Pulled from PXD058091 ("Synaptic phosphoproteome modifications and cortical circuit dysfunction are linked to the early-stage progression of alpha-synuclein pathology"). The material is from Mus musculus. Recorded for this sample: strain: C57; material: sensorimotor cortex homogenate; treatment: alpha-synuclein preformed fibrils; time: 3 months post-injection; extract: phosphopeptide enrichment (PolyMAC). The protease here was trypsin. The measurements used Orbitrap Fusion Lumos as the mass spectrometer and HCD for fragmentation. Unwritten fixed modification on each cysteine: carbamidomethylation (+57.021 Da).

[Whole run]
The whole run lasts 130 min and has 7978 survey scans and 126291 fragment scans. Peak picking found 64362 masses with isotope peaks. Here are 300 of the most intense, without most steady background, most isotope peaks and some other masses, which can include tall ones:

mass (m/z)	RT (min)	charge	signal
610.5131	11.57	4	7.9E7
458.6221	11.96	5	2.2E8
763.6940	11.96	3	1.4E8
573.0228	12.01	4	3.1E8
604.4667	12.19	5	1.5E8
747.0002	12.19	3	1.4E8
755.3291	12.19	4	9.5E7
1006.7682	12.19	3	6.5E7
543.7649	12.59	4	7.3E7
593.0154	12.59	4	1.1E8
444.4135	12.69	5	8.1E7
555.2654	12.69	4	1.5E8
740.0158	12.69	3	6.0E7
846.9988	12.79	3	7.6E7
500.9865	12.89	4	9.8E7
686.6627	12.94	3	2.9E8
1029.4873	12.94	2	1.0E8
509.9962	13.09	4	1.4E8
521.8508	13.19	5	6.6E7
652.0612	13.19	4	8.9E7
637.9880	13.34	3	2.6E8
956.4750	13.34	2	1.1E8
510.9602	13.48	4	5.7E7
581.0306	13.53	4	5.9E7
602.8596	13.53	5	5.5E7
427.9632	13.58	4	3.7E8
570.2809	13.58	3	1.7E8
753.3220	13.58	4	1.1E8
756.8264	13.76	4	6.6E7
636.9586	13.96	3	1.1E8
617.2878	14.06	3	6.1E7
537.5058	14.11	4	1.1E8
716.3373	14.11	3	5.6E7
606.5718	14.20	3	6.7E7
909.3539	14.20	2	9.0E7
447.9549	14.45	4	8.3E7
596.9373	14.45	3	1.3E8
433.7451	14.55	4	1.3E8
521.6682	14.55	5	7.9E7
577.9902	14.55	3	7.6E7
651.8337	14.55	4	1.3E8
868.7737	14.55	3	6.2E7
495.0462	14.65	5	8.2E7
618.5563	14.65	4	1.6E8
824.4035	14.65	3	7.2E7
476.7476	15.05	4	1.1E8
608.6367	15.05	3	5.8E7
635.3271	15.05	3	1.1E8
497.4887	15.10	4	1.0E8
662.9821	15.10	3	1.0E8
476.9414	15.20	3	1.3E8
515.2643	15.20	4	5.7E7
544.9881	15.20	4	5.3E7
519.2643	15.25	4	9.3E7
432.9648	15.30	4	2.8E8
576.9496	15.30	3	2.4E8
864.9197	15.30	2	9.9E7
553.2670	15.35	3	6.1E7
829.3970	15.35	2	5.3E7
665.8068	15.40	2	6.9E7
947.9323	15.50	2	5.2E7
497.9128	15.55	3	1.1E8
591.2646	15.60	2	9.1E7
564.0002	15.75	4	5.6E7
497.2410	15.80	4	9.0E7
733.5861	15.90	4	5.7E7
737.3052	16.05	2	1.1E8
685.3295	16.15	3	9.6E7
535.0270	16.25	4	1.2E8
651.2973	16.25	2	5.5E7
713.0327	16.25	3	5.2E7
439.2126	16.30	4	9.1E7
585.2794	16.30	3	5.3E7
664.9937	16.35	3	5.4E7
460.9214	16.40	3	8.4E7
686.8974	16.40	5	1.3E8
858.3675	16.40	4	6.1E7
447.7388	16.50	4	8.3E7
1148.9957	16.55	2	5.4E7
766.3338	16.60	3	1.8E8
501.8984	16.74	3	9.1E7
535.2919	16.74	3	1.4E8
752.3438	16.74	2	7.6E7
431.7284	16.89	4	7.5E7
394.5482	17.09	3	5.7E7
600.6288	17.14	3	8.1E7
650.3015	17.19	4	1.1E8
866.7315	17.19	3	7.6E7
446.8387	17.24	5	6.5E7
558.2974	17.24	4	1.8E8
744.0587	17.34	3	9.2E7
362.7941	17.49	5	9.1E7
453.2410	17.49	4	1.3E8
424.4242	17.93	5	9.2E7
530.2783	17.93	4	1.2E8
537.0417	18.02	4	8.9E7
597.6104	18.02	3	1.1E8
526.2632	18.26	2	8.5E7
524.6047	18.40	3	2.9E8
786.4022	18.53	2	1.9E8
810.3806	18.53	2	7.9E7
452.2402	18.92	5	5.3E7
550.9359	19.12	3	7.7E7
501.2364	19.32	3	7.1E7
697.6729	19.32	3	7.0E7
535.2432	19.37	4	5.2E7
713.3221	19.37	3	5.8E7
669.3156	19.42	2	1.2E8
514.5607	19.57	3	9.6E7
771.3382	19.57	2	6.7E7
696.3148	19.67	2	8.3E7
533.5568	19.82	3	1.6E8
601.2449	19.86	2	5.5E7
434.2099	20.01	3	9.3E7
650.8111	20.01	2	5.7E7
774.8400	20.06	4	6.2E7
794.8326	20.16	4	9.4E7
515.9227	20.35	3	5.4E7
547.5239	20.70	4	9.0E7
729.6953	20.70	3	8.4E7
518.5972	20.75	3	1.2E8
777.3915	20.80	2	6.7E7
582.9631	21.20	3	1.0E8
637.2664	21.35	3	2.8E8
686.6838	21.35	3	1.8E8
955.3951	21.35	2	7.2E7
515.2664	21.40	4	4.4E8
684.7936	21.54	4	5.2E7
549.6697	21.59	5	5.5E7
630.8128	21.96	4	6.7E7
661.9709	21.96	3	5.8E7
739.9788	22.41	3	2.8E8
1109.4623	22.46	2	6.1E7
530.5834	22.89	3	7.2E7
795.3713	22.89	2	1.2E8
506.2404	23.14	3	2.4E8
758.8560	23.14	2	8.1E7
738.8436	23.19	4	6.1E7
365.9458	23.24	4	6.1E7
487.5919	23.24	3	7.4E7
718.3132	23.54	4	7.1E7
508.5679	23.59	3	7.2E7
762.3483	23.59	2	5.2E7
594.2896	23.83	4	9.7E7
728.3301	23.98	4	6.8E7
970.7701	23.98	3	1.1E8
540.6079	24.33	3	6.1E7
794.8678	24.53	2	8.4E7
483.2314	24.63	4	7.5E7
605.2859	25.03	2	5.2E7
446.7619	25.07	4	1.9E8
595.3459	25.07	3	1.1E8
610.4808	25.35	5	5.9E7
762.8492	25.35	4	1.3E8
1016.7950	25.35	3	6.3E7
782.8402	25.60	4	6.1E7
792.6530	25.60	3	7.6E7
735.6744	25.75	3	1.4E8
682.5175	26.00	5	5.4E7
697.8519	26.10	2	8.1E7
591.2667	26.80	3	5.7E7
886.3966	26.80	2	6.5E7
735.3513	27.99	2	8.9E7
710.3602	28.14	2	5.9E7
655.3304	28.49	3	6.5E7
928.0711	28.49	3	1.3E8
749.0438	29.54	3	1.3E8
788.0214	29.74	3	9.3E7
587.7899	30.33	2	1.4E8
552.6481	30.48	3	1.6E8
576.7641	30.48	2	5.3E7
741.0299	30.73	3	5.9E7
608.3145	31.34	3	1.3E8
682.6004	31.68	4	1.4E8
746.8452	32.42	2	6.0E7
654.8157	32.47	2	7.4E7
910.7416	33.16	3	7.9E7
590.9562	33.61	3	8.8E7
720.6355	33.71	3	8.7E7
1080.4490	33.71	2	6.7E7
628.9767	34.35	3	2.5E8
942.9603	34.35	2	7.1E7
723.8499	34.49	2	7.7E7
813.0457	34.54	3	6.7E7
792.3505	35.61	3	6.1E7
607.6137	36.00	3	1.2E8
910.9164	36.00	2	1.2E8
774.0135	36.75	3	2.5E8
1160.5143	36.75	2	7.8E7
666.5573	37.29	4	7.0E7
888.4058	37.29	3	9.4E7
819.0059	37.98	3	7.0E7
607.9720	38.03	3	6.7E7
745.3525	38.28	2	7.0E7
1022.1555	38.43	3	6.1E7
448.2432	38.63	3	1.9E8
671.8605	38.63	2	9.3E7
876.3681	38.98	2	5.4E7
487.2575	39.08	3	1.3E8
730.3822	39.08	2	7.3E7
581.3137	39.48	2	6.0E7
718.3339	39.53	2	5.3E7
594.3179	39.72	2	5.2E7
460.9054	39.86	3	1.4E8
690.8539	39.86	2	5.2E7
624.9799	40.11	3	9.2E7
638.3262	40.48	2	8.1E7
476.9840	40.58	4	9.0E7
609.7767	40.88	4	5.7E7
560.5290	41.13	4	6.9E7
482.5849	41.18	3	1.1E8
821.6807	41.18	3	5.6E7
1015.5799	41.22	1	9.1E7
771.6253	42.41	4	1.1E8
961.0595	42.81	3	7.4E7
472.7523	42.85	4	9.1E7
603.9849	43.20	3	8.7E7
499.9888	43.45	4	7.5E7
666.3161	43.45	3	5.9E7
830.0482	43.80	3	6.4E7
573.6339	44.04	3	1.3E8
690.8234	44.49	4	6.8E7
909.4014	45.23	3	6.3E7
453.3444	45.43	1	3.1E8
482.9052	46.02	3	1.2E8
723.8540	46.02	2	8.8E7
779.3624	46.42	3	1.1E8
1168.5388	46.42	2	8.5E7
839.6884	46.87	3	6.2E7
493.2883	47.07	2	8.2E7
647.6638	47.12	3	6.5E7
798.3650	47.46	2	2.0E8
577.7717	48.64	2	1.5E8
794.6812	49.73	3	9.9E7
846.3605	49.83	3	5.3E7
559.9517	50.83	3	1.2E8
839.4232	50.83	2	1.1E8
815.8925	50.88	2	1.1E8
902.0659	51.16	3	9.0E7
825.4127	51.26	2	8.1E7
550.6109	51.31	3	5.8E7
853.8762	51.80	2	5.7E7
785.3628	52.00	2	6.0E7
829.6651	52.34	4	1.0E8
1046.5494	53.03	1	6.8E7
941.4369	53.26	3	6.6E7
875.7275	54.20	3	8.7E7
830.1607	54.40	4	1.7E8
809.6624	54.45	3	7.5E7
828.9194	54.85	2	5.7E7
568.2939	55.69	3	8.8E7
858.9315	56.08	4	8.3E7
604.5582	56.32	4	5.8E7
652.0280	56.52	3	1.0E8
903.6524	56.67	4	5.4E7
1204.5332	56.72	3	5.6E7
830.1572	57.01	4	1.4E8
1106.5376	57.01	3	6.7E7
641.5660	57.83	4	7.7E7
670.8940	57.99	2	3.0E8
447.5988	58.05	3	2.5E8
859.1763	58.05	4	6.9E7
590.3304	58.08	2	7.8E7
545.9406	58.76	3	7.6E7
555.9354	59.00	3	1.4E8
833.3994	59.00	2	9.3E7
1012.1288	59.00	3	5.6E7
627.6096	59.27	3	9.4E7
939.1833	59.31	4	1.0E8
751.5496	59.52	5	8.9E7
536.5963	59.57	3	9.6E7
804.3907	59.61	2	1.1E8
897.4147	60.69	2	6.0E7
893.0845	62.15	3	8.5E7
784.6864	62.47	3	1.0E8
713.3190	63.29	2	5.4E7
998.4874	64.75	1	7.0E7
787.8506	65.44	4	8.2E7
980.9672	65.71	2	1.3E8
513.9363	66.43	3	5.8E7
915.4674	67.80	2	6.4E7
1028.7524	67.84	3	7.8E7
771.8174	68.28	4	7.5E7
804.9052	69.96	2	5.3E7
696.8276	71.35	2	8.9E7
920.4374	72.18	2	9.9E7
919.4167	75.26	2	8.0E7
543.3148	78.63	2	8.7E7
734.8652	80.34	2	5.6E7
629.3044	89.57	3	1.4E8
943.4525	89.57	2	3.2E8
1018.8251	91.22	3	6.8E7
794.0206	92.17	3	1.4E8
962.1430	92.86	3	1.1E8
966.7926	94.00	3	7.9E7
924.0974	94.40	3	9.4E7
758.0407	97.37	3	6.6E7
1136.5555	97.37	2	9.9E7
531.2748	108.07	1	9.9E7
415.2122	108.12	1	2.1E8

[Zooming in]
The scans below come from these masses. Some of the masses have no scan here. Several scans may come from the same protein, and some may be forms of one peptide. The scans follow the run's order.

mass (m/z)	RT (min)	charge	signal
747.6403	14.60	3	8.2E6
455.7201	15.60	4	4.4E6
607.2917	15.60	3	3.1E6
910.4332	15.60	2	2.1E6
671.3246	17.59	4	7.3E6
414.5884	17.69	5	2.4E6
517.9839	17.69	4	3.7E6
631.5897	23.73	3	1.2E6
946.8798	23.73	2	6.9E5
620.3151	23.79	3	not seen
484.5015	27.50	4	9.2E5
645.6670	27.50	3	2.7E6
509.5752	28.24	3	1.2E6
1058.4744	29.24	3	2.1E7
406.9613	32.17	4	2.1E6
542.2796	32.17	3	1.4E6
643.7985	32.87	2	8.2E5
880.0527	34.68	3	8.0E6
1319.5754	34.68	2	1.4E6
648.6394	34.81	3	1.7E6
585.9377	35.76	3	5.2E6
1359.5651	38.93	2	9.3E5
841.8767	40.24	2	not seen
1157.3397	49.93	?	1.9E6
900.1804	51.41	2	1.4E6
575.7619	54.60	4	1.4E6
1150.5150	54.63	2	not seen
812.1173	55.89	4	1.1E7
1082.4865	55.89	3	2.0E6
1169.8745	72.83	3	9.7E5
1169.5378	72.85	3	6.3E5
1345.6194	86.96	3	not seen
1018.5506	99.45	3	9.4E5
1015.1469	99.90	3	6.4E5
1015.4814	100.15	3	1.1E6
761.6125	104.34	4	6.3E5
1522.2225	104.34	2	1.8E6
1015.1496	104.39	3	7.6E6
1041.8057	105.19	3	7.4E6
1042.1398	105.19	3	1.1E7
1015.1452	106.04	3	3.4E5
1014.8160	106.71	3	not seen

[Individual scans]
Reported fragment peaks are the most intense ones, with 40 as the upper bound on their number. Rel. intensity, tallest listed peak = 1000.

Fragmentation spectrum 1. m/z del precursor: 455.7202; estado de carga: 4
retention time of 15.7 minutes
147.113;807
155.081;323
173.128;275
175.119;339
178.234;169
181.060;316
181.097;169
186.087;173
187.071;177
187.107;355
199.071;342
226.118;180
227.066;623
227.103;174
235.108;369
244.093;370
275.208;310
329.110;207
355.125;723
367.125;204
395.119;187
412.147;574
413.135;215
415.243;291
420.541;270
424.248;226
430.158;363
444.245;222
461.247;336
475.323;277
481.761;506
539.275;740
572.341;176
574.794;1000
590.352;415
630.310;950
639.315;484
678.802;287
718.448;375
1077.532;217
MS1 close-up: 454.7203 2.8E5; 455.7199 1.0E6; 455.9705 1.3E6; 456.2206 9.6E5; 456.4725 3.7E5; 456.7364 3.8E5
Ions assigned: y1+ at 147.113, y2+ at 275.208, y4+ at 475.323, y5+ at 590.352, y6+ at 718.448, y7++ at 424.248, y8++ at 481.761, y9++ at 539.275, y10++ at 574.794, y11++ at 639.315, b4+ at 430.158, y5-H2O+ at 572.341, y7-H2O++ at 415.243, y11-H2O++ at 630.310, b2-H2O+ at 227.066, b3-H2O+ at 355.125, b4-H2O+ at 412.147, b4-NH3+ at 413.135, QG internal at 186.087, AD internal at 187.071, DQ internal at 244.093, KDSL internal at 444.245
Top candidate: EDQGLEADDEKDSLKK
Chance of being right: 99%

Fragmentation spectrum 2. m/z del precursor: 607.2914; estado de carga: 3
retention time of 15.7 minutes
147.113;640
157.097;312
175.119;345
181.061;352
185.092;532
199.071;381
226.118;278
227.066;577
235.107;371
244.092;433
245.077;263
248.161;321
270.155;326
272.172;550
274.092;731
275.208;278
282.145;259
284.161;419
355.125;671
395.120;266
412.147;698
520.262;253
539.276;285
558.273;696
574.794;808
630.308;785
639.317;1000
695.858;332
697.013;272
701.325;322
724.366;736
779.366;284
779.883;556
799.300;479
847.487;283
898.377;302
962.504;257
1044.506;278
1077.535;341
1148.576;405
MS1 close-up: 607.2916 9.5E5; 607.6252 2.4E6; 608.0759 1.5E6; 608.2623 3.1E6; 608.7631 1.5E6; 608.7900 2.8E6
Same neutral mass as scan 1, at another charge and at about the same time. Shared peaks include scan 1's y1+, y2+, y9++, y10++ and y11++.
Ions assigned: y1+ at 147.113, y2+ at 275.208, y7+ at 847.487, y8+ at 962.504, y9+ at 1077.535, y9++ at 539.276, y10+ at 1148.576, y10++ at 574.794, y11++ at 639.317, y12++ at 695.858, y13++ at 724.366, b2+ at 245.077, y11-H2O++ at 630.308, y14-NH3++ at 779.883, b2-H2O+ at 227.066, b3-H2O+ at 355.125, b4-H2O+ at 412.147, DQ internal at 244.092
Top candidate: EDQGLEADDEKDSLKK
Chance of being right: 99%

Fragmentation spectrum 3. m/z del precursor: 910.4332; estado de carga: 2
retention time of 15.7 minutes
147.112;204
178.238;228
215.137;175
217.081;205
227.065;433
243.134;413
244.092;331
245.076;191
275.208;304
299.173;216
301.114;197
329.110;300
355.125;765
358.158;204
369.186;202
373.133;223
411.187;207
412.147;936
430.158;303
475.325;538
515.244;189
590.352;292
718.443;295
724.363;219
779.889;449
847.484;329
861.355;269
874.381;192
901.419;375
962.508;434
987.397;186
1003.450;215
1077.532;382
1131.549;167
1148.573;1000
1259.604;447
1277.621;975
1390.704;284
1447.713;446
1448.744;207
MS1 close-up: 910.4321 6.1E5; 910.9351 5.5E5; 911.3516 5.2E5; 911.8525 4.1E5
Same neutral mass as scan 1, in a different charge state and at about the same time. The peaks in common include scan 1's b4+, y1+, y2+, y4+, y5+ and y6+.
Ions assigned: y1+ at 147.112, y2+ at 275.208, y4+ at 475.325, y5+ at 590.352, y6+ at 718.443, y7+ at 847.484, y8+ at 962.508, y9+ at 1077.532, y10+ at 1148.573, y11+ at 1277.621, y12+ at 1390.704, y13+ at 1447.713, y13++ at 724.363, b2+ at 245.076, b3+ at 373.133, b4+ at 430.158, y10-NH3+ at 1131.549, y11-H2O+ at 1259.604, y14-NH3++ at 779.889, b2-H2O+ at 227.065, b3-H2O+ at 355.125, b4-H2O+ at 412.147, a2+ at 217.081, precursor-H2O++ at 901.419, LE-CO internal at 215.137, LE internal at 243.134, DQ internal at 244.092, QGL internal at 299.173, DQG internal at 301.114
Top candidate: EDQGLEADDEKDSLKK
Chance of being right: 99%

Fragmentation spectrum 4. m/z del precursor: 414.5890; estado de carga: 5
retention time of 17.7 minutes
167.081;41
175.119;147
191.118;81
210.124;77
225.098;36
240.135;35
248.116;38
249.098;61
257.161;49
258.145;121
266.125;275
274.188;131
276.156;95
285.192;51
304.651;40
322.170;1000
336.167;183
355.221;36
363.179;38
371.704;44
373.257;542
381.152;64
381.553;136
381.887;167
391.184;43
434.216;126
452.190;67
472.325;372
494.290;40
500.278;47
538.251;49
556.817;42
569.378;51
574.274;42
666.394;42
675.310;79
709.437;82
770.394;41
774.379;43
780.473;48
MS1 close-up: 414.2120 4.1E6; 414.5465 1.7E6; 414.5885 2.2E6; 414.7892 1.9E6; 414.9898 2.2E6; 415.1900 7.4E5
Ions assigned: y2+ at 276.156, y3+ at 391.184, y4+ at 538.251, y5+ at 675.310, y6+ at 774.379, y2-H2O+ at 258.145, a2+ at 191.118
Top candidate: FAAGHDAEGSQSHVHFDEK
Chance of being right: 90%

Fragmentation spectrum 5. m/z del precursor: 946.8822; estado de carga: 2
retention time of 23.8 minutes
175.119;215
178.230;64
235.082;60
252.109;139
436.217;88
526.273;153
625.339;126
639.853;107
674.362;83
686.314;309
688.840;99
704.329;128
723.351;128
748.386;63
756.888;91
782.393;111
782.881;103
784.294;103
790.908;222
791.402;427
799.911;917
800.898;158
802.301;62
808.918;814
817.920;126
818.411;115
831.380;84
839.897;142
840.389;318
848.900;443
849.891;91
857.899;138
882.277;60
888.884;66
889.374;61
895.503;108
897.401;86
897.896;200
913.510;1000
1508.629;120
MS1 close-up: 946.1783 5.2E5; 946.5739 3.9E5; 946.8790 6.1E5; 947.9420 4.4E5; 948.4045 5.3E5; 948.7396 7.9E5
Ions assigned: y1+ at 175.119, y4+ at 436.217, y9+ at 913.510, b2+ at 252.109, y9-H2O+ at 895.503, y13-H3PO4++ at 688.840, b2-NH3+ at 235.082, b7-H3PO4+ at 882.277, precursor-H3PO4++ at 897.896
Top candidate: NHS[+79.9663]GS[+79.9663]RT[+79.9663]PPVALSSSR
Chance of being right: 85%

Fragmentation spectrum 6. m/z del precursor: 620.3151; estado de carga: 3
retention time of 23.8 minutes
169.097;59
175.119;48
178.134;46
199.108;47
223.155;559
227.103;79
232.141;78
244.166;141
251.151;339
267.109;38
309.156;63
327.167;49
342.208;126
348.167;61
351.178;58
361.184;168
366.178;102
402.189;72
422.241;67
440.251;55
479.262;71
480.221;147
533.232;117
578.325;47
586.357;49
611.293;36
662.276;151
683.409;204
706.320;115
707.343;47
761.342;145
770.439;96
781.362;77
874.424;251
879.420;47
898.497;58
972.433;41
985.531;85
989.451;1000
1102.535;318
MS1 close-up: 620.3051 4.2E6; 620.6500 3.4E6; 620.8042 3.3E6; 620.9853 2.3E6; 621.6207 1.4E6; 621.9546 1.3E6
Ions assigned: y2+ at 244.166, y6+ at 586.357, y7+ at 683.409, y7++ at 342.208, y8+ at 770.439, y10+ at 898.497, y11+ at 985.531, b3+ at 351.178, b4+ at 480.221, b6+ at 706.320, b7++ at 402.189, PGAT internal at 327.167, PGATI internal at 440.251
Top candidate: VNHEPEPASGASPGATIPK
Chance of being right: 99%

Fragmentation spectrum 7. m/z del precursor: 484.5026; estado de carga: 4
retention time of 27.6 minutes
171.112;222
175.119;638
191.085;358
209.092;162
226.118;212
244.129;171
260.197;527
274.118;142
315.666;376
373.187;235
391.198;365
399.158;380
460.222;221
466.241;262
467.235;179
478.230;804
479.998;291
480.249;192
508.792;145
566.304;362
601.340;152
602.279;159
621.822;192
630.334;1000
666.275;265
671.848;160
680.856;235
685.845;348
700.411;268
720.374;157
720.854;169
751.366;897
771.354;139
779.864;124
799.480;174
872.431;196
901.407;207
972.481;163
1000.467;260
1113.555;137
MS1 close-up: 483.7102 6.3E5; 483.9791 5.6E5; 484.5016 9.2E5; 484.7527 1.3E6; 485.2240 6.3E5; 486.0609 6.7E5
Ions assigned: y2+ at 260.197, y9++ at 508.792, y10++ at 566.304, y11++ at 630.334, y12++ at 680.856, b2+ at 244.129, b3+ at 391.198, b4+ at 478.230, y11-NH3++ at 621.822, y12-H2O++ at 671.848, y13-H2O++ at 720.374, b2-H2O+ at 226.118, b3-H2O+ at 373.187, b4-H2O+ at 460.222, b8-H2O+ at 901.407, b14-H2O++ at 779.864, precursor-H2O++++ at 479.998, precursor-NH3++++ at 480.249
Top candidate: DKFSPTQDRPESSTVLK
Chance of being right: 99%

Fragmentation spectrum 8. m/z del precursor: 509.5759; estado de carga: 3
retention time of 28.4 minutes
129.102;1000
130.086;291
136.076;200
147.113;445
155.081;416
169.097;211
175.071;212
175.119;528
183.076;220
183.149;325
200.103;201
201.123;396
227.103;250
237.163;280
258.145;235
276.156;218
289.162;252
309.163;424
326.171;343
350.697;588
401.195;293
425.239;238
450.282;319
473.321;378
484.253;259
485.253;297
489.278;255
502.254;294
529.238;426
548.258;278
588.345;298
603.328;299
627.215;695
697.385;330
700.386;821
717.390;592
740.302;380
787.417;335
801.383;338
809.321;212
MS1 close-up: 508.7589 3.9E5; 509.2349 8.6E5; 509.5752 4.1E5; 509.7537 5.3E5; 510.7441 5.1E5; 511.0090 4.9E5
Ions assigned: y1+ at 147.113, y2+ at 276.156, y5+ at 603.328, y6+ at 700.386, y6++ at 350.697, y7+ at 787.417, b5+ at 627.215, b6+ at 740.302, y1-H2O+ at 129.102, y1-NH3+ at 130.086, y2-H2O+ at 258.145, b5-H3PO4+ at 529.238, b7-H2O+ at 809.321, PEV internal at 326.171, PEVV internal at 425.239
Top candidate: RSS[+79.9663]SELSPEVVEK
Chance of being right: 35%
Lower-ranked matches: RS[+79.9663]SSELSPEVVEK (30%); RSSS[+79.9663]ELSPEVVEK (30%)
The peaks do not settle the modification site.

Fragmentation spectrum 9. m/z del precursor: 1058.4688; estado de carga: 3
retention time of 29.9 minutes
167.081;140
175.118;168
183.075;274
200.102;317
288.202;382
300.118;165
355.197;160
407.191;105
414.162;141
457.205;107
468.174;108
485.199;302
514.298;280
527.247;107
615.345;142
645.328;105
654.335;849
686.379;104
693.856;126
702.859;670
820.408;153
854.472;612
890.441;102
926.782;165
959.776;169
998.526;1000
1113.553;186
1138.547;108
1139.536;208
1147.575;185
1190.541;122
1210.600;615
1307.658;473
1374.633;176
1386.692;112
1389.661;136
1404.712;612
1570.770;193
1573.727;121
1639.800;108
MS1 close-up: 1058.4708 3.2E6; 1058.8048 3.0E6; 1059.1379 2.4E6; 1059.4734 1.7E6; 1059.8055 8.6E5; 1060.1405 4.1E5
Ions assigned: y1+ at 175.118, y2+ at 288.202, y4+ at 514.298, y5+ at 615.345, y6+ at 686.379, y8+ at 854.472, y10+ at 998.526, y11+ at 1113.553, y12+ at 1210.600, y13+ at 1307.658, y13++ at 654.335, y14+ at 1404.712, y14++ at 702.859, b2+ at 200.102, y13-H2O++ at 645.328, y14-H2O+ at 1386.692, y14-H2O++ at 693.856, y16-H3PO4+ at 1570.770, b2-NH3+ at 183.075, PSD internal at 300.118, PEK internal at 355.197, PPPD internal at 407.191, PSDN internal at 414.162, PSDNA internal at 485.199
Top candidate: AQPSDNAPEKGNKS[+79.9663]PS[+79.9663]PPPDGSPAATPEIR at M+1
Chance of being right: 45%
Lower-ranked matches: AQPS[+79.9663]DN[+0.9840]APEKGNKSPS[+79.9663]PPPDGSPAATPEIR (20%); AQPS[+79.9663]DNAPEKGN[+0.9840]KSPS[+79.9663]PPPDGSPAATPEIR (10%); AQPS[+79.9663]DNAPEKGNKSPS[+79.9663]PPPDGSPAATPEIR at M+1 (10%)

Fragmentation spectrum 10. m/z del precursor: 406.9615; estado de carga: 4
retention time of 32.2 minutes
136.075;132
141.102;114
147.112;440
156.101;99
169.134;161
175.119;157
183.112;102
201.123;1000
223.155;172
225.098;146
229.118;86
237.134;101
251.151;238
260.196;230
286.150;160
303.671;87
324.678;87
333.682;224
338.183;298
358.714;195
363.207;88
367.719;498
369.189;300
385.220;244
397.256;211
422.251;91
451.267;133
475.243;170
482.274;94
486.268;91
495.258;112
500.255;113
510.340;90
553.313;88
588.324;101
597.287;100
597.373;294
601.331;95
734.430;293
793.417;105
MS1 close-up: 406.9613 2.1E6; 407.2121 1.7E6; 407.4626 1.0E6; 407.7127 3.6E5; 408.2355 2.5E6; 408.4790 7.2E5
Ions assigned: y1+ at 147.112, y2+ at 260.196, y3+ at 397.256, y4+ at 510.340, y5+ at 597.373, y6+ at 734.430, y6++ at 367.719, b2+ at 229.118, b3+ at 385.220, y6-H2O++ at 358.714, b7-H3PO4+ at 793.417, a2+ at 201.123, LH-CO internal at 223.155, HS internal at 225.098, VH internal at 237.134, LH internal at 251.151, RE internal at 286.150, HSL internal at 338.183, SLHL internal at 451.267, HSLH internal at 475.243
Top candidate: DIRET[+79.9663]PVHSLHLK
Chance of being right: 99%

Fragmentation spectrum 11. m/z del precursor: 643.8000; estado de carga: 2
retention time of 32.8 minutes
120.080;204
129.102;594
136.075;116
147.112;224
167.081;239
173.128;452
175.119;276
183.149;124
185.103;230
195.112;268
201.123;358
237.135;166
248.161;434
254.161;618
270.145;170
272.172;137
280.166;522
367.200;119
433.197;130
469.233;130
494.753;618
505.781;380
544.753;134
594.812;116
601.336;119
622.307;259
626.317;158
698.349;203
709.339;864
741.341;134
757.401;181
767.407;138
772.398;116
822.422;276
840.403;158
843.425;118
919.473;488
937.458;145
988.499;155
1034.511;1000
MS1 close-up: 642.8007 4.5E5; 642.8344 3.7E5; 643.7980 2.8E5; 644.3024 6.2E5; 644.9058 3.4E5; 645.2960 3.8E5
Ions assigned: y1+ at 147.112, y2+ at 248.161, y6+ at 622.307, y7+ at 709.339, y8+ at 822.422, y9+ at 919.473, b2+ at 201.123, y1-H2O+ at 129.102, y10-H3PO4+ at 988.499, y10-H3PO4++ at 494.753, b3-H3PO4+ at 270.145, b4-H3PO4+ at 367.200, a2+ at 173.128, precursor-H3PO4++ at 594.812
Top candidate: SLS[+79.9663]PLSGTTDTK
Chance of being right: 99%

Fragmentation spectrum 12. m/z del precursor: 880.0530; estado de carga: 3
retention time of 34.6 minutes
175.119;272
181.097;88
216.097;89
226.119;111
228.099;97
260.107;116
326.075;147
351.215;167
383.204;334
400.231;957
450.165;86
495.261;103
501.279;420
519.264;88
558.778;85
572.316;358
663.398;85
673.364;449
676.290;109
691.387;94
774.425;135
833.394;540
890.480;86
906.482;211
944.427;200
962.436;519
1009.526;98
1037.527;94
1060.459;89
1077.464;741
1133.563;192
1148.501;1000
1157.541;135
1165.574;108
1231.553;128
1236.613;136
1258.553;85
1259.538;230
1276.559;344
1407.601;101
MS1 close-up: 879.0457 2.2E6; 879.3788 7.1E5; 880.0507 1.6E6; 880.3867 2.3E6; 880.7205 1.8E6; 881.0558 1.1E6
Ions assigned: y1+ at 175.119, y3+ at 400.231, y4+ at 501.279, y5+ at 572.316, y6+ at 673.364, y7+ at 833.394, y8+ at 962.436, y9+ at 1077.464, y10+ at 1148.501, y11+ at 1276.559, y12+ at 1407.601, b3+ at 326.075, b12+ at 1231.553, y3-NH3+ at 383.204, y8-H2O+ at 944.427, y11-H2O+ at 1258.553, y11-NH3+ at 1259.538, b3-H3PO4+ at 228.099, b12-H3PO4+ at 1133.563, TN internal at 216.097, PQ internal at 226.119, MQ internal at 260.107, PPR internal at 351.215
Top candidate: SGT[+79.9663]PPRPGSVTNMQADECTATPQR
Chance of being right: 85%
Lower-ranked matches: S[+79.9663]GTPPRPGSVTNMQADECTATPQR (15%)
The peaks do not settle the modification site.

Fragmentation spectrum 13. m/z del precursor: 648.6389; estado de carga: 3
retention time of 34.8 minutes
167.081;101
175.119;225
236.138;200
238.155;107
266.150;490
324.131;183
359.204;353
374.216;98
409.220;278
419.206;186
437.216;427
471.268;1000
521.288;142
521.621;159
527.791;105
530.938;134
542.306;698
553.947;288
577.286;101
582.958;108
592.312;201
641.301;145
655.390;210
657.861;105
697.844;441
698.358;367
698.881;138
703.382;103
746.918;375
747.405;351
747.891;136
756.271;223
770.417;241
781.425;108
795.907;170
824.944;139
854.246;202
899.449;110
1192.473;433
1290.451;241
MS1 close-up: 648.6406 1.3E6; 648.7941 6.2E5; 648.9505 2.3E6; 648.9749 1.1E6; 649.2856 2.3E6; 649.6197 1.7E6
Ions assigned: y1+ at 175.119, y3+ at 359.204, y10++ at 641.301, y11++ at 697.844, y13++ at 795.907, y13+++ at 530.938, y9-H3PO4++ at 527.791, y10-H3PO4++ at 592.312, y13-H3PO4++ at 746.918
Top candidate: VSS[+79.9663]PVLETVQQRT[+79.9663]PSR
Chance of being right: 55%
Lower-ranked matches: VSS[+79.9663]PVLET[+79.9663]VQQRTPSR (15%); VS[+79.9663]SPVLETVQQRT[+79.9663]PSR (15%)
The peaks do not settle the modification site.

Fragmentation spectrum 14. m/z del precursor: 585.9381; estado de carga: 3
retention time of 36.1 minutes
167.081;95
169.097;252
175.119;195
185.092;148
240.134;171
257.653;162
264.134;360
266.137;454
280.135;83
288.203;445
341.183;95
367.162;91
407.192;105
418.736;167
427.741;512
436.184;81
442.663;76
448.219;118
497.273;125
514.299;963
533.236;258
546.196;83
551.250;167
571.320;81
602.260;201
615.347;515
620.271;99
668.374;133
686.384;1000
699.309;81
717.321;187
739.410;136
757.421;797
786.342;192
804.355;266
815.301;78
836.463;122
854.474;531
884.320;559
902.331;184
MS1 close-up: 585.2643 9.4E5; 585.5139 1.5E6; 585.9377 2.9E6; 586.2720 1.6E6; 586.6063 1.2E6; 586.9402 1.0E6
Ions assigned: y1+ at 175.119, y2+ at 288.203, y4+ at 514.299, y4++ at 257.653, y5+ at 615.347, y6+ at 686.384, y7+ at 757.421, y8+ at 854.474, y8++ at 427.741, b2+ at 185.092, b5+ at 546.196, b8+ at 815.301, b9+ at 902.331, y4-NH3+ at 497.273, y6-H2O+ at 668.374, y7-H2O+ at 739.410, y8-H2O+ at 836.463, y8-H2O++ at 418.736, b2-H2O+ at 167.081, b5-H3PO4+ at 448.219, b8-H3PO4+ at 717.321, b9-H3PO4+ at 804.355, b9-H2O+ at 884.320, PA internal at 169.097, PAA internal at 240.134, PAAT internal at 341.183, PPDG internal at 367.162, PPPD internal at 407.192, PPPDGS internal at 551.250
Top candidate: SPS[+79.9663]PPPDGSPAATPEIR
Chance of being right: 70%
Lower-ranked matches: S[+79.9663]PSPPPDGSPAATPEIR (30%)
The peaks do not settle the modification site.

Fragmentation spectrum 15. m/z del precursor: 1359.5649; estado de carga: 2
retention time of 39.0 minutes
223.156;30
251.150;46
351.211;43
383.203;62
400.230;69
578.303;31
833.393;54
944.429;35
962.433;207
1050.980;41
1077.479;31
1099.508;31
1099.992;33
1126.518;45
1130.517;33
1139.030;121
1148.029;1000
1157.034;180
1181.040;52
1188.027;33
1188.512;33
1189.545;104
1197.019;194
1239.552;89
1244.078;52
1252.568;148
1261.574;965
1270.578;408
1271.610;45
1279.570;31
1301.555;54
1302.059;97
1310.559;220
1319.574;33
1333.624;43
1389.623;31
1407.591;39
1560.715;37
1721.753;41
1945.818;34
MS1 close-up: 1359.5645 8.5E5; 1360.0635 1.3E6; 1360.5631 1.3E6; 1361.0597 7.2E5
Against scan 12, this peptide measures about 79.98 Da heavier. The peaks in common include scan 12's y3+, y7+, y8+ and y12+.
Ions assigned: y3+ at 400.230, y7+ at 833.393, y8+ at 962.433, y12+ at 1407.591, y15+ at 1721.753, y21++ at 1197.019, y3-NH3+ at 383.203, y8-H2O+ at 944.429, y19-H3PO4++ at 1050.980, y21-H3PO4++ at 1148.029, y21-H2O++ at 1188.027, y21-NH3++ at 1188.512, b6-H3PO4+ at 578.303, precursor-H3PO4++ at 1310.559, PPR internal at 351.211
Top candidate: SGT[+79.9663]PPRPGS[+79.9663]VTNMQADECTATPQR
Chance of being right: 55%
Lower-ranked matches: S[+79.9663]GTPPRPGS[+79.9663]VTNMQADECTATPQR (25%); SGT[+79.9663]PPRPGSVT[+79.9663]NMQADECTATPQR (5%)
The peaks do not settle the modification site.

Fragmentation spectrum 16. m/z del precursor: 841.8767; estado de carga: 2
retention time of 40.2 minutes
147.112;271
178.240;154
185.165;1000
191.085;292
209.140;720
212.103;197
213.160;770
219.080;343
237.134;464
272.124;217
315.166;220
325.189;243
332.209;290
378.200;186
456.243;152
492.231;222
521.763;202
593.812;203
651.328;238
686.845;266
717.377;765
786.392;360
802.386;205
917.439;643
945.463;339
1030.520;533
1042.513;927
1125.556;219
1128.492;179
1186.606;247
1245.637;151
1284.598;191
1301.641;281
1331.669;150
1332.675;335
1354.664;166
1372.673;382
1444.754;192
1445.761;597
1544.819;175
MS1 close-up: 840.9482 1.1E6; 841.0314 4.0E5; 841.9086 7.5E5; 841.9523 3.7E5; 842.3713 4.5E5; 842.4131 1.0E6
Ions assigned: y1+ at 147.112, y4+ at 378.200, y9+ at 945.463, y10+ at 1042.513, y10++ at 521.763, b2+ at 219.080, y11-H3PO4+ at 1125.556, a2+ at 191.085, NLS internal at 315.166
Top candidate: SMLQT[+79.9663]PPDQNLSGSK
Chance of being right: 90%

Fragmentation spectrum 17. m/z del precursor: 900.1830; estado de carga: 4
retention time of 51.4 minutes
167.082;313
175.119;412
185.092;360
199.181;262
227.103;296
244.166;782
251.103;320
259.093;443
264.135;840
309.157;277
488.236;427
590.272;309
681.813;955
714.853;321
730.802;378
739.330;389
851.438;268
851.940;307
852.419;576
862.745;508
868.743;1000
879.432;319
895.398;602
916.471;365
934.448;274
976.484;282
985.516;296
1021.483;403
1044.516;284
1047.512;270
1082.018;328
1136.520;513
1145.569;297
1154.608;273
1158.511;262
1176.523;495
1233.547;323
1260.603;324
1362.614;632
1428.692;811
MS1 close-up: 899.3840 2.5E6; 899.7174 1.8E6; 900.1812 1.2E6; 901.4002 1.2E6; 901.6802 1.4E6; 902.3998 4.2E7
Ions assigned: no assignments
Top candidate: none found

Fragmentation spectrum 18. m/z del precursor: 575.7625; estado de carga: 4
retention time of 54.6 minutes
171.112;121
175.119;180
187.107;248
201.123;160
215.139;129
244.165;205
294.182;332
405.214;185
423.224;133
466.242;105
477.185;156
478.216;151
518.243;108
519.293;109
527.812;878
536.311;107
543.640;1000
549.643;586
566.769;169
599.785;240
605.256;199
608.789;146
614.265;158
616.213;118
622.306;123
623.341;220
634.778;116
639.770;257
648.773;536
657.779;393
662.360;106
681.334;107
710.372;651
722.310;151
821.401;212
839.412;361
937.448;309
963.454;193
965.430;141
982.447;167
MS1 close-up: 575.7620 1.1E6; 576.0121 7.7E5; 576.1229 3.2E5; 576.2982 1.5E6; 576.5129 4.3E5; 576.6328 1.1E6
Ions assigned: y2+ at 294.182, y3+ at 423.224, y4+ at 536.311, y5+ at 623.341, y6+ at 710.372, y7+ at 839.412, b10++ at 614.265, b11++ at 657.779, y3-H2O+ at 405.214, y7-H2O+ at 821.401, b5-H2O+ at 616.213, b10-H2O++ at 605.256, b11-H3PO4++ at 608.789, b11-H2O++ at 648.773, b12-H2O++ at 722.310, a2+ at 215.139, LS internal at 201.123, PPRENS internal at 681.334
Top candidate: ELSHS[+79.9663]PPRENSFESSLEFK
Chance of being right: 65%
Lower-ranked matches: ELS[+79.9663]HSPPRENSFESSLEFK (25%)
The peaks do not settle the modification site.

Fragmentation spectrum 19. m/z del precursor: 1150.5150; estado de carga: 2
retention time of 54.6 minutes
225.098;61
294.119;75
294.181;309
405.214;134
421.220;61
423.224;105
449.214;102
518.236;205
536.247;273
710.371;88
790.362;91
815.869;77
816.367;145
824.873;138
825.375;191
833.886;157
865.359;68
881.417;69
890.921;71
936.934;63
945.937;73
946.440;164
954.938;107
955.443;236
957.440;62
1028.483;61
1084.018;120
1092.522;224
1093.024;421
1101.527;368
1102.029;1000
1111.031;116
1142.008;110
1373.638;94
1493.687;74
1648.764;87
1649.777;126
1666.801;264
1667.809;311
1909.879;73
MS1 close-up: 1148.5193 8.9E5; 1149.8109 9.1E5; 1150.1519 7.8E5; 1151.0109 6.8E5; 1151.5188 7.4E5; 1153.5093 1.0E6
Ions assigned: y2+ at 294.181, y3+ at 423.224, y6+ at 710.371, y14+ at 1666.801, y3-H2O+ at 405.214, y14-H2O+ at 1648.764, y14-NH3+ at 1649.777, y16-H3PO4++ at 936.934, b4-H2O+ at 449.214, b5-H3PO4+ at 536.247, b14-H3PO4++ at 790.362, b15-H3PO4++ at 833.886, b17-H3PO4++ at 954.938, b18-H3PO4++ at 1028.483, precursor-H3PO4++ at 1101.527, precursor-NH3++ at 1142.008, b17-H3PO4++ 13C at 955.443, y14+ 13C at 1667.809
Top candidate: ELSHS[+79.9663]PPRENSFESSLEFK
Chance of being right: 80%
Lower-ranked matches: ELS[+79.9663]HSPPRENSFESSLEFK (10%)
The peaks do not settle the modification site.

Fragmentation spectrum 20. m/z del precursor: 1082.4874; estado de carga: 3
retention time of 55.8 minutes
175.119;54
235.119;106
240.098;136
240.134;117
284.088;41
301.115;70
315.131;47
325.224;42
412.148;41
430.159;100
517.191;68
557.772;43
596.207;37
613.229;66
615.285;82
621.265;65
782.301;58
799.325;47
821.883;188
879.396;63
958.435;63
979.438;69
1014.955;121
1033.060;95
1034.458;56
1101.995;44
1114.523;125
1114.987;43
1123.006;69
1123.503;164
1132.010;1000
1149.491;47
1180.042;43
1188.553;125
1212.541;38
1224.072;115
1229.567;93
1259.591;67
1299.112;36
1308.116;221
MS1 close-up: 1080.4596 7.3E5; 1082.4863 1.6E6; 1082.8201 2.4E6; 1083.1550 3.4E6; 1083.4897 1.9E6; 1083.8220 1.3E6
Ions assigned: y1+ at 175.119, y7+ at 958.435, y8++ at 557.772, y9+ at 1229.567, y9++ at 615.285, y13++ at 821.883, y14++ at 879.396, y16++ at 979.438, y17++ at 1014.955, y19++ at 1132.010, y20++ at 1188.553, y21++ at 1224.072, y22++ at 1259.591, y23++ at 1308.116, b3+ at 315.131, b4+ at 430.159, b5+ at 517.191, b8+ at 799.325, y9-NH3+ at 1212.541, y19-H2O++ at 1123.006, y19-NH3++ at 1123.503, y20-NH3++ at 1180.042, y23-H2O++ at 1299.112, b2-H2O+ at 240.098, b4-H2O+ at 412.148, b6-H2O+ at 613.229, b8-NH3+ at 782.301, PH internal at 235.119, PAA internal at 240.134, QGD internal at 301.115, PHAAED internal at 621.265
Top candidate: [+42.0106]-SQGDSNPAAIPHAAEDIQGDDRWMSQHNR
Chance of being right: 99%

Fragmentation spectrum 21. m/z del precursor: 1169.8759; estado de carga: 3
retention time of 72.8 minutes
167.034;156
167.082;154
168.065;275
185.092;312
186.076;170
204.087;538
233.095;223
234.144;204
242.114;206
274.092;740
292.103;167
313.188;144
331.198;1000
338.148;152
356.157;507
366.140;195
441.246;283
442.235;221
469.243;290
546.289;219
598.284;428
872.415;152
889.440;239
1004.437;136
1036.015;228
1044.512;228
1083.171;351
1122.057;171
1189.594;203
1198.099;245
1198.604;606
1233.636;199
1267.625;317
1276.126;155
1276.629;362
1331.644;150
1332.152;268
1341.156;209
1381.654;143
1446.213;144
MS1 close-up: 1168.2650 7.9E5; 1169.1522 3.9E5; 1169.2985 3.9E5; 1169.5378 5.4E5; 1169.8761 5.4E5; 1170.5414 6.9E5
Ions assigned: y2+ at 234.144, y3+ at 331.198, y5+ at 546.289, y8+ at 889.440, y22++ at 1198.099, y3-H2O+ at 313.188, y4-H2O+ at 441.246, y4-NH3+ at 442.235, y8-NH3+ at 872.415, y22-NH3++ at 1189.594, y24-H3PO4++ at 1276.126, a2+ at 233.095, PGS internal at 242.114, PGSN internal at 356.157, PGSNI internal at 469.243, PGSNIE internal at 598.284, y22++ 13C at 1198.604, y24-H3PO4++ 13C at 1276.629
Top candidate: EMPGSNIESS[+79.9663]PEVEERPAVLSALDQSQSQPSK at M+1
Chance of being right: 30%
Lower-ranked matches: EMPGSNIES[+79.9663]SPEVEERPAVLSALDQSQSQPSK at M+1 (10%); EMPGSNIESSPEVEERPAVLS[+79.9663]ALDQSQSQPSK at M+1 (10%)
The peaks do not settle the modification site.

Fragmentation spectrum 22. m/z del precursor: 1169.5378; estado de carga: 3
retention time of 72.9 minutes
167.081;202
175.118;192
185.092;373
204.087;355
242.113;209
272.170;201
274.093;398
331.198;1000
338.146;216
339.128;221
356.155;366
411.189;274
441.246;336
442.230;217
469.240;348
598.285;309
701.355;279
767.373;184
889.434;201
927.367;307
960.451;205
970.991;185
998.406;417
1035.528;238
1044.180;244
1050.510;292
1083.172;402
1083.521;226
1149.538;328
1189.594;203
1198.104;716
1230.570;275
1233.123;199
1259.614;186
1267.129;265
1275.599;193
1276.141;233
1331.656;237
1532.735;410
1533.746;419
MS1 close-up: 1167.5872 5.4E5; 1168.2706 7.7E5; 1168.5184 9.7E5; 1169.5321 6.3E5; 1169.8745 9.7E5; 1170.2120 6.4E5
Ions assigned: y3+ at 331.198, y8+ at 889.434, y12+ at 1275.599, y18++ at 970.991, y19++ at 1035.528, y22++ at 1198.104, y4-H2O+ at 441.246, y4-NH3+ at 442.230, y22-NH3++ at 1189.594, y24-H3PO4++ at 1276.141, PGS internal at 242.113, PGSN internal at 356.155, PGSNI internal at 469.240, PGSNIE internal at 598.285
Top candidate: EMPGSNIESS[+79.9663]PEVEERPAVLSALDQSQSQPSK
Chance of being right: 40%
Lower-ranked matches: EMPGSNIES[+79.9663]SPEVEERPAVLSALDQSQSQPSK (15%)
The peaks do not settle the modification site.

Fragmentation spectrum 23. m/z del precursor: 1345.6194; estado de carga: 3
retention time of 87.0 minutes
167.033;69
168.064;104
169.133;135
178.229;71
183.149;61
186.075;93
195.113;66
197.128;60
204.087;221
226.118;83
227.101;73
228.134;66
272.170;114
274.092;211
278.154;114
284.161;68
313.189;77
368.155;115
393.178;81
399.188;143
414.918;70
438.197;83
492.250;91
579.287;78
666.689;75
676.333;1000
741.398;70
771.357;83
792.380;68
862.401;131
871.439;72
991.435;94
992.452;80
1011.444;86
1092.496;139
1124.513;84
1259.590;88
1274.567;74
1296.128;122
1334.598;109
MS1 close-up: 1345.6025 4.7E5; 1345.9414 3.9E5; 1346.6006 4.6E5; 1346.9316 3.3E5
Ions assigned: y2+ at 278.154, y3+ at 393.178, y4+ at 492.250, y5+ at 579.287, y6+ at 676.333, y8+ at 862.401, y9+ at 991.435, y10+ at 1092.496, y12+ at 1334.598, b5-NH3+ at 438.197, PV-CO internal at 169.133, PV internal at 197.128, LN internal at 228.134, PVS internal at 284.161, DPSV internal at 399.188
Top candidate: NSGPVSEVNTGFS[+79.9663]PEVKEELNGSFLNQTEADPSVDMK at M+2
Chance of being right: 50%
Lower-ranked matches: NSGPVSEVNTGFSPEVKEELNGS[+79.9663]FLNQTEADPSVDMK at M+2 (15%); NSGPVS[+79.9663]EVNTGFSPEVKEELNGSFLNQTEADPSVDMK at M+2 (10%); NSGPVSEVNT[+79.9663]GFSPEVKEELNGSFLNQTEADPSVDMK at M+2 (5%)
The peaks do not settle the modification site.

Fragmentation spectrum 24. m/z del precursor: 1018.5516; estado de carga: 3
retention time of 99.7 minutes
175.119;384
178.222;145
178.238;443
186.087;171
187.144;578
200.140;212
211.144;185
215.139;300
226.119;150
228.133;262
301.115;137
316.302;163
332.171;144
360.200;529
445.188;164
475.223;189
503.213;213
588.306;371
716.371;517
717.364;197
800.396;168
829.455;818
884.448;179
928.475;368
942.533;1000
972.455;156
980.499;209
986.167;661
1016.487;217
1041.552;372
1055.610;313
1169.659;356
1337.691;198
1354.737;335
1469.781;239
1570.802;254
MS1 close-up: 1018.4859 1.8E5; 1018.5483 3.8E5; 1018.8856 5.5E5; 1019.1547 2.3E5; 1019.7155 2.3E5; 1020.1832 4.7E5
Ions assigned: no assignments
Top candidate: no peptide assigned

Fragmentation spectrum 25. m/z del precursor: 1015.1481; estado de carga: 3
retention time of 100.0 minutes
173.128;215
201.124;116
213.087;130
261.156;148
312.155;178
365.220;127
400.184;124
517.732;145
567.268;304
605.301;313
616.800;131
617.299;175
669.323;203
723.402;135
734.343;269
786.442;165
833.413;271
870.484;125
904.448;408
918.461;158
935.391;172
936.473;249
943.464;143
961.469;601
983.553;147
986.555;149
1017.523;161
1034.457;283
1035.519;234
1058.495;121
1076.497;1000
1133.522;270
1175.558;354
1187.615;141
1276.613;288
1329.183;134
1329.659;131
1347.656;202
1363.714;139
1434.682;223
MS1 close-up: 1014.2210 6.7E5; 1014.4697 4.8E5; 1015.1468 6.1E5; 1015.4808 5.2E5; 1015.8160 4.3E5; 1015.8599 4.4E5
Ions assigned: y7+ at 605.301, y8+ at 734.343, y9+ at 833.413, y10+ at 904.448, y11+ at 961.469, y12+ at 1076.497, y13+ at 1175.558, y14+ at 1276.613, y15+ at 1347.656, y16+ at 1434.682, b4+ at 400.184, b9+ at 935.391, b10+ at 1034.457, b11+ at 1133.522, y11-H2O+ at 943.464, y12-H2O+ at 1058.495, b7-H3PO4+ at 669.323, b10-H3PO4+ at 936.473, SL-CO internal at 173.128, SL internal at 201.124
Top candidate: SPSQS[+79.9663]SLPAVVVETFSATVN[+0.9840]GAVEGSAGTGR
Chance of being right: 90%

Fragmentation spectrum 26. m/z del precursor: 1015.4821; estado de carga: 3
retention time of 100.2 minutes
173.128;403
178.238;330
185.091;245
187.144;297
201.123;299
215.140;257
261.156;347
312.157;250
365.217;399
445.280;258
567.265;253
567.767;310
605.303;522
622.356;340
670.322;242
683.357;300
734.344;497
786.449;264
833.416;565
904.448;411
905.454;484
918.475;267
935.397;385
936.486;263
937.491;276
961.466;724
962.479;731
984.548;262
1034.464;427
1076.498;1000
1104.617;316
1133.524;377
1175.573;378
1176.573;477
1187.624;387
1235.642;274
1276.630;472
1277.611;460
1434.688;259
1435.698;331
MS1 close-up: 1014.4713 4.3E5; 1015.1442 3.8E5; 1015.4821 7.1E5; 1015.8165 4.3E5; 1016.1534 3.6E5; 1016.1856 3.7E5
Ions assigned: y7+ at 605.303, y8+ at 734.344, y9+ at 833.416, y10+ at 904.448, y11+ at 961.466, y12+ at 1076.498, y13+ at 1175.573, y14+ at 1276.630, y16+ at 1434.688, b2+ at 185.091, b9+ at 935.397, b10+ at 1034.464, b11+ at 1133.524, b10-H3PO4+ at 936.486, SL-CO internal at 173.128, SL internal at 201.123, y10+ 13C at 905.454, b10-H3PO4+ 13C at 937.491, y13+ 13C at 1176.573, y16+ 13C at 1435.698
Top candidate: SPS[+79.9663]QSSLPAVVVETFSATVN[+0.9840]GAVEGSAGTGR at M+1
Chance of being right: 90%

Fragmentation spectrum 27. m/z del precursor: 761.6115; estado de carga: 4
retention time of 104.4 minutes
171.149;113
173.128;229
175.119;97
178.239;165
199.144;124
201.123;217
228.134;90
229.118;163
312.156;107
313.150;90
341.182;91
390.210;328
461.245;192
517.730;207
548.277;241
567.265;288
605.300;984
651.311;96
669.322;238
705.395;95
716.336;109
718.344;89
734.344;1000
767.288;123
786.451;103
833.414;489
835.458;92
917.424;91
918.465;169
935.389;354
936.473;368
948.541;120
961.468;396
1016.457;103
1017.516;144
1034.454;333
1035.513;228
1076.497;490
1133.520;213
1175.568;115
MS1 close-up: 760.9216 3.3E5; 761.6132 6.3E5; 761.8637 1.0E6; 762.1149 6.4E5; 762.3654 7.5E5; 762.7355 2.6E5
Same neutral mass as scan 25, at another charge, but 4 min later. The peaks in common include that scan's b10+, b11+, y7+, y8+, y9+, y11+, y12+ and y13+.
Ions assigned: y1+ at 175.119, y4+ at 390.210, y5+ at 461.245, y6+ at 548.277, y7+ at 605.300, y8+ at 734.344, y9+ at 833.414, y11+ at 961.468, y12+ at 1076.497, y13+ at 1175.568, b7+ at 767.288, b9+ at 935.389, b10+ at 1034.454, b11+ at 1133.520, y8-H2O+ at 716.336, b7-H3PO4+ at 669.322, b10-H3PO4+ at 936.473, b10-H2O+ at 1016.457, VV-CO internal at 171.149, SL-CO internal at 173.128, VV internal at 199.144, SL internal at 201.123, GAV internal at 228.134, VE internal at 229.118, PSQ internal at 313.150
Top candidate: SPSQS[+79.9663]SLPAVVVETFSATVN[+0.9840]GAVEGSAGTGR
Chance of being right: 90%

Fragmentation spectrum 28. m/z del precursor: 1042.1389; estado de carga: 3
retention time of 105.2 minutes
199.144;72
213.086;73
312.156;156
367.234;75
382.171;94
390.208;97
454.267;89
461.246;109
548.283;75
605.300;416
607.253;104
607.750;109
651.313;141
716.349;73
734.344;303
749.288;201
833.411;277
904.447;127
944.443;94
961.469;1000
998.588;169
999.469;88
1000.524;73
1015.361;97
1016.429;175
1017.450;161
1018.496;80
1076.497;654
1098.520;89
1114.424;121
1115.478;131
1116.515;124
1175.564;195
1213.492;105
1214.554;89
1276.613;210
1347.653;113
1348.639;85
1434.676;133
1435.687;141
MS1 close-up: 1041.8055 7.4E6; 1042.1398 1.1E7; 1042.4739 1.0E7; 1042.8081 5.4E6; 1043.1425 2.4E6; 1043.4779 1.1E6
Ions assigned: y4+ at 390.208, y5+ at 461.246, y6+ at 548.283, y7+ at 605.300, y8+ at 734.344, y9+ at 833.411, y10+ at 904.447, y11+ at 961.469, y12+ at 1076.497, y13+ at 1175.564, y14+ at 1276.613, y15+ at 1347.653, y16+ at 1434.676, b9+ at 1015.361, b10+ at 1114.424, b11+ at 1213.492, y11-NH3+ at 944.443, b4-H3PO4+ at 382.171, b7-H3PO4+ at 749.288, VV internal at 199.144, PAVV internal at 367.234, y16+ 13C at 1435.687
Top candidate: SPS[+79.9663]QSS[+79.9663]LPAVVVETFSATVN[+0.9840]GAVEGSAGTGR at M+1
Chance of being right: 90%

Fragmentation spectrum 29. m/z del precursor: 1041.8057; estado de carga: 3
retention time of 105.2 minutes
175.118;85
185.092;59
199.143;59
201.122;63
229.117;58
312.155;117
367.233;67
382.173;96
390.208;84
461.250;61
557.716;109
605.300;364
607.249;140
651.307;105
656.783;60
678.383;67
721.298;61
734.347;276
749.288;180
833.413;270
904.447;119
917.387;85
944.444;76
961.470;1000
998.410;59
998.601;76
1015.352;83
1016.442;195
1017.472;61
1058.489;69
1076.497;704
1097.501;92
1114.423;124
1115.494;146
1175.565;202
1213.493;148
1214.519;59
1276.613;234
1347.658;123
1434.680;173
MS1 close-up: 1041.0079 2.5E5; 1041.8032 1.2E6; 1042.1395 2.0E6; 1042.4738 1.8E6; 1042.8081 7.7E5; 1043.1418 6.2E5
Relative to scan 25, the neutral mass is about 79.97 Da heavier. Recurring here: that scan's y9+, y10+, y11+, y12+, y13+, y14+, y15+ and y16+. Moved by the same mass: that scan's b9+ to 1015.352, b10+ to 1114.423, b11+ to 1213.493.
Ions assigned: y1+ at 175.118, y4+ at 390.208, y5+ at 461.250, y7+ at 605.300, y8+ at 734.347, y9+ at 833.413, y10+ at 904.447, y11+ at 961.470, y12+ at 1076.497, y13+ at 1175.565, y14+ at 1276.613, y15+ at 1347.658, y16+ at 1434.680, b2+ at 185.092, b9+ at 1015.352, b10+ at 1114.423, b11+ at 1213.493, y11-NH3+ at 944.444, y12-H2O+ at 1058.489, b4-H3PO4+ at 382.173, b7-H3PO4+ at 749.288, b10-H3PO4+ at 1016.442, VV internal at 199.143, TV internal at 201.122, VE internal at 229.117, PAVV internal at 367.233
Top candidate: SPS[+79.9663]QSS[+79.9663]LPAVVVETFSATVN[+0.9840]GAVEGSAGTGR
Chance of being right: 90%

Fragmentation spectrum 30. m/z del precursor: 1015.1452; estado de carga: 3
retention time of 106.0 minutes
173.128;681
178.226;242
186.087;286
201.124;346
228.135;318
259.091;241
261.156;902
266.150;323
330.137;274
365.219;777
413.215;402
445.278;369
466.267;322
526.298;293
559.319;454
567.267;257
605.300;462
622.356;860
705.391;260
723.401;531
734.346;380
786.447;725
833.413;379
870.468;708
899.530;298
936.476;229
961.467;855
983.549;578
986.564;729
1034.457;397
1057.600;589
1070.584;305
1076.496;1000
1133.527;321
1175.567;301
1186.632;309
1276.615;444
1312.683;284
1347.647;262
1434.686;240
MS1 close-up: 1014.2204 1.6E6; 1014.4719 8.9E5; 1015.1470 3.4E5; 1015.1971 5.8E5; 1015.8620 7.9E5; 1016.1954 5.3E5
Same neutral mass as scan 27, in a different charge state, but 2 min later. The peaks in common include that scan's b10+, b11+, y7+, y8+, y9+, y11+, y12+ and y13+.
Ions assigned: y7+ at 605.300, y8+ at 734.346, y9+ at 833.413, y11+ at 961.467, y12+ at 1076.496, y13+ at 1175.567, y14+ at 1276.615, y15+ at 1347.647, y16+ at 1434.686, b10+ at 1034.457, b11+ at 1133.527, b10-H3PO4+ at 936.476, GAV internal at 228.135
Top candidate: SPSQS[+79.9663]SLPAVVVETFSATVN[+0.9840]GAVEGSAGTGR
Chance of being right: 90%

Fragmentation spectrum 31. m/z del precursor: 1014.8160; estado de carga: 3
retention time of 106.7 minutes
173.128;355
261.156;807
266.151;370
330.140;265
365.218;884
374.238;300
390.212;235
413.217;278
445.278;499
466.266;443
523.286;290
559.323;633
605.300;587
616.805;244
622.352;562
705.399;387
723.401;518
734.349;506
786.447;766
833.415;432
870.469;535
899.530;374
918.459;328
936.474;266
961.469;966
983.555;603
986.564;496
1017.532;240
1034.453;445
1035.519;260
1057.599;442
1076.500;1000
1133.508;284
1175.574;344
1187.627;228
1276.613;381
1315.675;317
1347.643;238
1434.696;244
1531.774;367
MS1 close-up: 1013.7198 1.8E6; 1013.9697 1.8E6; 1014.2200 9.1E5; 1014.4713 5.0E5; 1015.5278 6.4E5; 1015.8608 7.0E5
Ions assigned: y4+ at 390.212, y7+ at 605.300, y8+ at 734.349, y9+ at 833.415, y11+ at 961.469, b10+ at 1034.453, b11+ at 1133.508, b10-H3PO4+ at 936.474
Top candidate: S[+79.9663]PSQSSLPAVVVETFSATVNGAVEGSAGTGR
Chance of being right: 45%
Lower-ranked matches: SPSQS[+79.9663]SLPAVVVETFSATVNGAVEGSAGTGR (5%); SPSQSS[+79.9663]LPAVVVETFSATVNGAVEGSAGTGR (5%)
The peaks do not settle the modification site.
Apparently also in the isolation window: TVPPAVTGVTFLSGGQSEEEASINLNAINK (3+), giving y2+ at 261.156, y3+ at 374.238, y4+ at 445.278, b5+ at 466.266, y5+ at 559.323, b8+ at 723.401, y7+ at 786.447, y8+ at 899.530, y9+ at 986.564, y10+ at 1057.599

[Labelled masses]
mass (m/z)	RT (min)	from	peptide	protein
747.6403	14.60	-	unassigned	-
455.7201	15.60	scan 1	EDQGLEADDEKDSLKK	Rabgap1l
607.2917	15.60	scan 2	EDQGLEADDEKDSLKK	Rabgap1l
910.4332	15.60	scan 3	EDQGLEADDEKDSLKK	Rabgap1l
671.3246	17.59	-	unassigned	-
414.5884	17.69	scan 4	FAAGHDAEGSQSHVHFDEK	Adissp
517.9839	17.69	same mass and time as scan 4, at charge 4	FAAGHDAEGSQSHVHFDEK	Adissp
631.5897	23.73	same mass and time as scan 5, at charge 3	NHS[+79.9663]GS[+79.9663]RT[+79.9663]PPVALSSSR	Srrm2
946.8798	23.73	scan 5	NHS[+79.9663]GS[+79.9663]RT[+79.9663]PPVALSSSR	Srrm2
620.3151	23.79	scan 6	VNHEPEPASGASPGATIPK	Bin1
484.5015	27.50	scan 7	DKFSPTQDRPESSTVLK	Srrm2
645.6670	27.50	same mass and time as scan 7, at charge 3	DKFSPTQDRPESSTVLK	Srrm2
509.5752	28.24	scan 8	RSS[+79.9663]SELSPEVVEK (site uncertain)	Srrm2
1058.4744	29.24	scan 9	AQPSDNAPEKGNKS[+79.9663]PS[+79.9663]PPPDGSPAATPEIR at M+1 (modification uncertain)	Bin1
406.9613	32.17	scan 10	DIRET[+79.9663]PVHSLHLK	Adissp
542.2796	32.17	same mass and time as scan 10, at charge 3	DIRET[+79.9663]PVHSLHLK	Adissp
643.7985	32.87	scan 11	SLS[+79.9663]PLSGTTDTK	Acin1
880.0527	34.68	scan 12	SGT[+79.9663]PPRPGSVTNMQADECTATPQR (site uncertain)	Srrm2
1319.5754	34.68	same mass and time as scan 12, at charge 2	SGT[+79.9663]PPRPGSVTNMQADECTATPQR (site uncertain)	Srrm2
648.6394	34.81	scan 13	VSS[+79.9663]PVLETVQQRT[+79.9663]PSR (site uncertain)	Srrm2
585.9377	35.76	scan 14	SPS[+79.9663]PPPDGSPAATPEIR (site uncertain)	Bin1
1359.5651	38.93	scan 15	SGT[+79.9663]PPRPGS[+79.9663]VTNMQADECTATPQR (site uncertain)	Srrm2
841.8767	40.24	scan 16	SMLQT[+79.9663]PPDQNLSGSK	Srrm2
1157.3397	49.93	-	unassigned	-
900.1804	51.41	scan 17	unassigned	-
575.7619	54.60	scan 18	ELSHS[+79.9663]PPRENSFESSLEFK (site uncertain)	Srrm2
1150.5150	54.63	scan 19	ELSHS[+79.9663]PPRENSFESSLEFK (site uncertain)	Srrm2
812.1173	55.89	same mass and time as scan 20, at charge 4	[+42.0106]-SQGDSNPAAIPHAAEDIQGDDRWMSQHNR	Pafah1b2
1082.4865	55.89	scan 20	[+42.0106]-SQGDSNPAAIPHAAEDIQGDDRWMSQHNR	Pafah1b2
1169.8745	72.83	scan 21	EMPGSNIESS[+79.9663]PEVEERPAVLSALDQSQSQPSK at M+1 (only a guess)	Srrm2, if the peptide is right
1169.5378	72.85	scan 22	EMPGSNIESS[+79.9663]PEVEERPAVLSALDQSQSQPSK (only a guess)	Srrm2, if the peptide is right
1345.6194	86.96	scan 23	NSGPVSEVNTGFS[+79.9663]PEVKEELNGSFLNQTEADPSVDMK at M+2 (uncertain)	Srrm2, if the peptide is right
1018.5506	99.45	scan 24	unassigned	-
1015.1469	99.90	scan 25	SPSQS[+79.9663]SLPAVVVETFSATVN[+0.9840]GAVEGSAGTGR	a variant or close relative of Bin1
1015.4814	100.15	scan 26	SPS[+79.9663]QSSLPAVVVETFSATVN[+0.9840]GAVEGSAGTGR at M+1	a variant or close relative of Bin1
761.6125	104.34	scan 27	SPSQS[+79.9663]SLPAVVVETFSATVN[+0.9840]GAVEGSAGTGR	a variant or close relative of Bin1
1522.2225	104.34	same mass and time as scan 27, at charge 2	SPSQS[+79.9663]SLPAVVVETFSATVN[+0.9840]GAVEGSAGTGR	a variant or close relative of Bin1
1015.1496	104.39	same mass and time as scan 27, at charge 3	SPSQS[+79.9663]SLPAVVVETFSATVN[+0.9840]GAVEGSAGTGR	a variant or close relative of Bin1
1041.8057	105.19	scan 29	SPS[+79.9663]QSS[+79.9663]LPAVVVETFSATVN[+0.9840]GAVEGSAGTGR	a variant or close relative of Bin1
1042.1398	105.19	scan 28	SPS[+79.9663]QSS[+79.9663]LPAVVVETFSATVN[+0.9840]GAVEGSAGTGR at M+1	a variant or close relative of Bin1
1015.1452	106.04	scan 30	SPSQS[+79.9663]SLPAVVVETFSATVN[+0.9840]GAVEGSAGTGR	a variant or close relative of Bin1
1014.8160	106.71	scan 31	S[+79.9663]PSQSSLPAVVVETFSATVNGAVEGSAGTGR (only a guess)	a variant or close relative of Bin1, if the peptide is right

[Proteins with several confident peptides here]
- Scans 4 and 10: 2 peptides of Adipose-secreted signaling protein (Adissp, Q9D1K7). These scans cover residues 17-35 and 79-91 of its 174 residues.
- Scans 5, 7, 8, 12, 13, 15, 16, 18 and 19: 7 peptides of Serine/arginine repetitive matrix protein 2 (Srrm2, Q8BTI8). These scans cover residues 821-844, 969-983, 1148-1164, 1274-1292, 1337-1349, 1358-1373 and 2050-2065 of its 2703 residues. Scans 21, 22 and 23 may belong here too.
- Scans 6, 9, 14, 25, 26, 27, 28, 29 and 30: 4 peptides of Myc box-dependent-interacting protein 1 (Bin1, O08539) or of its close relatives. Scan 31 may belong here too.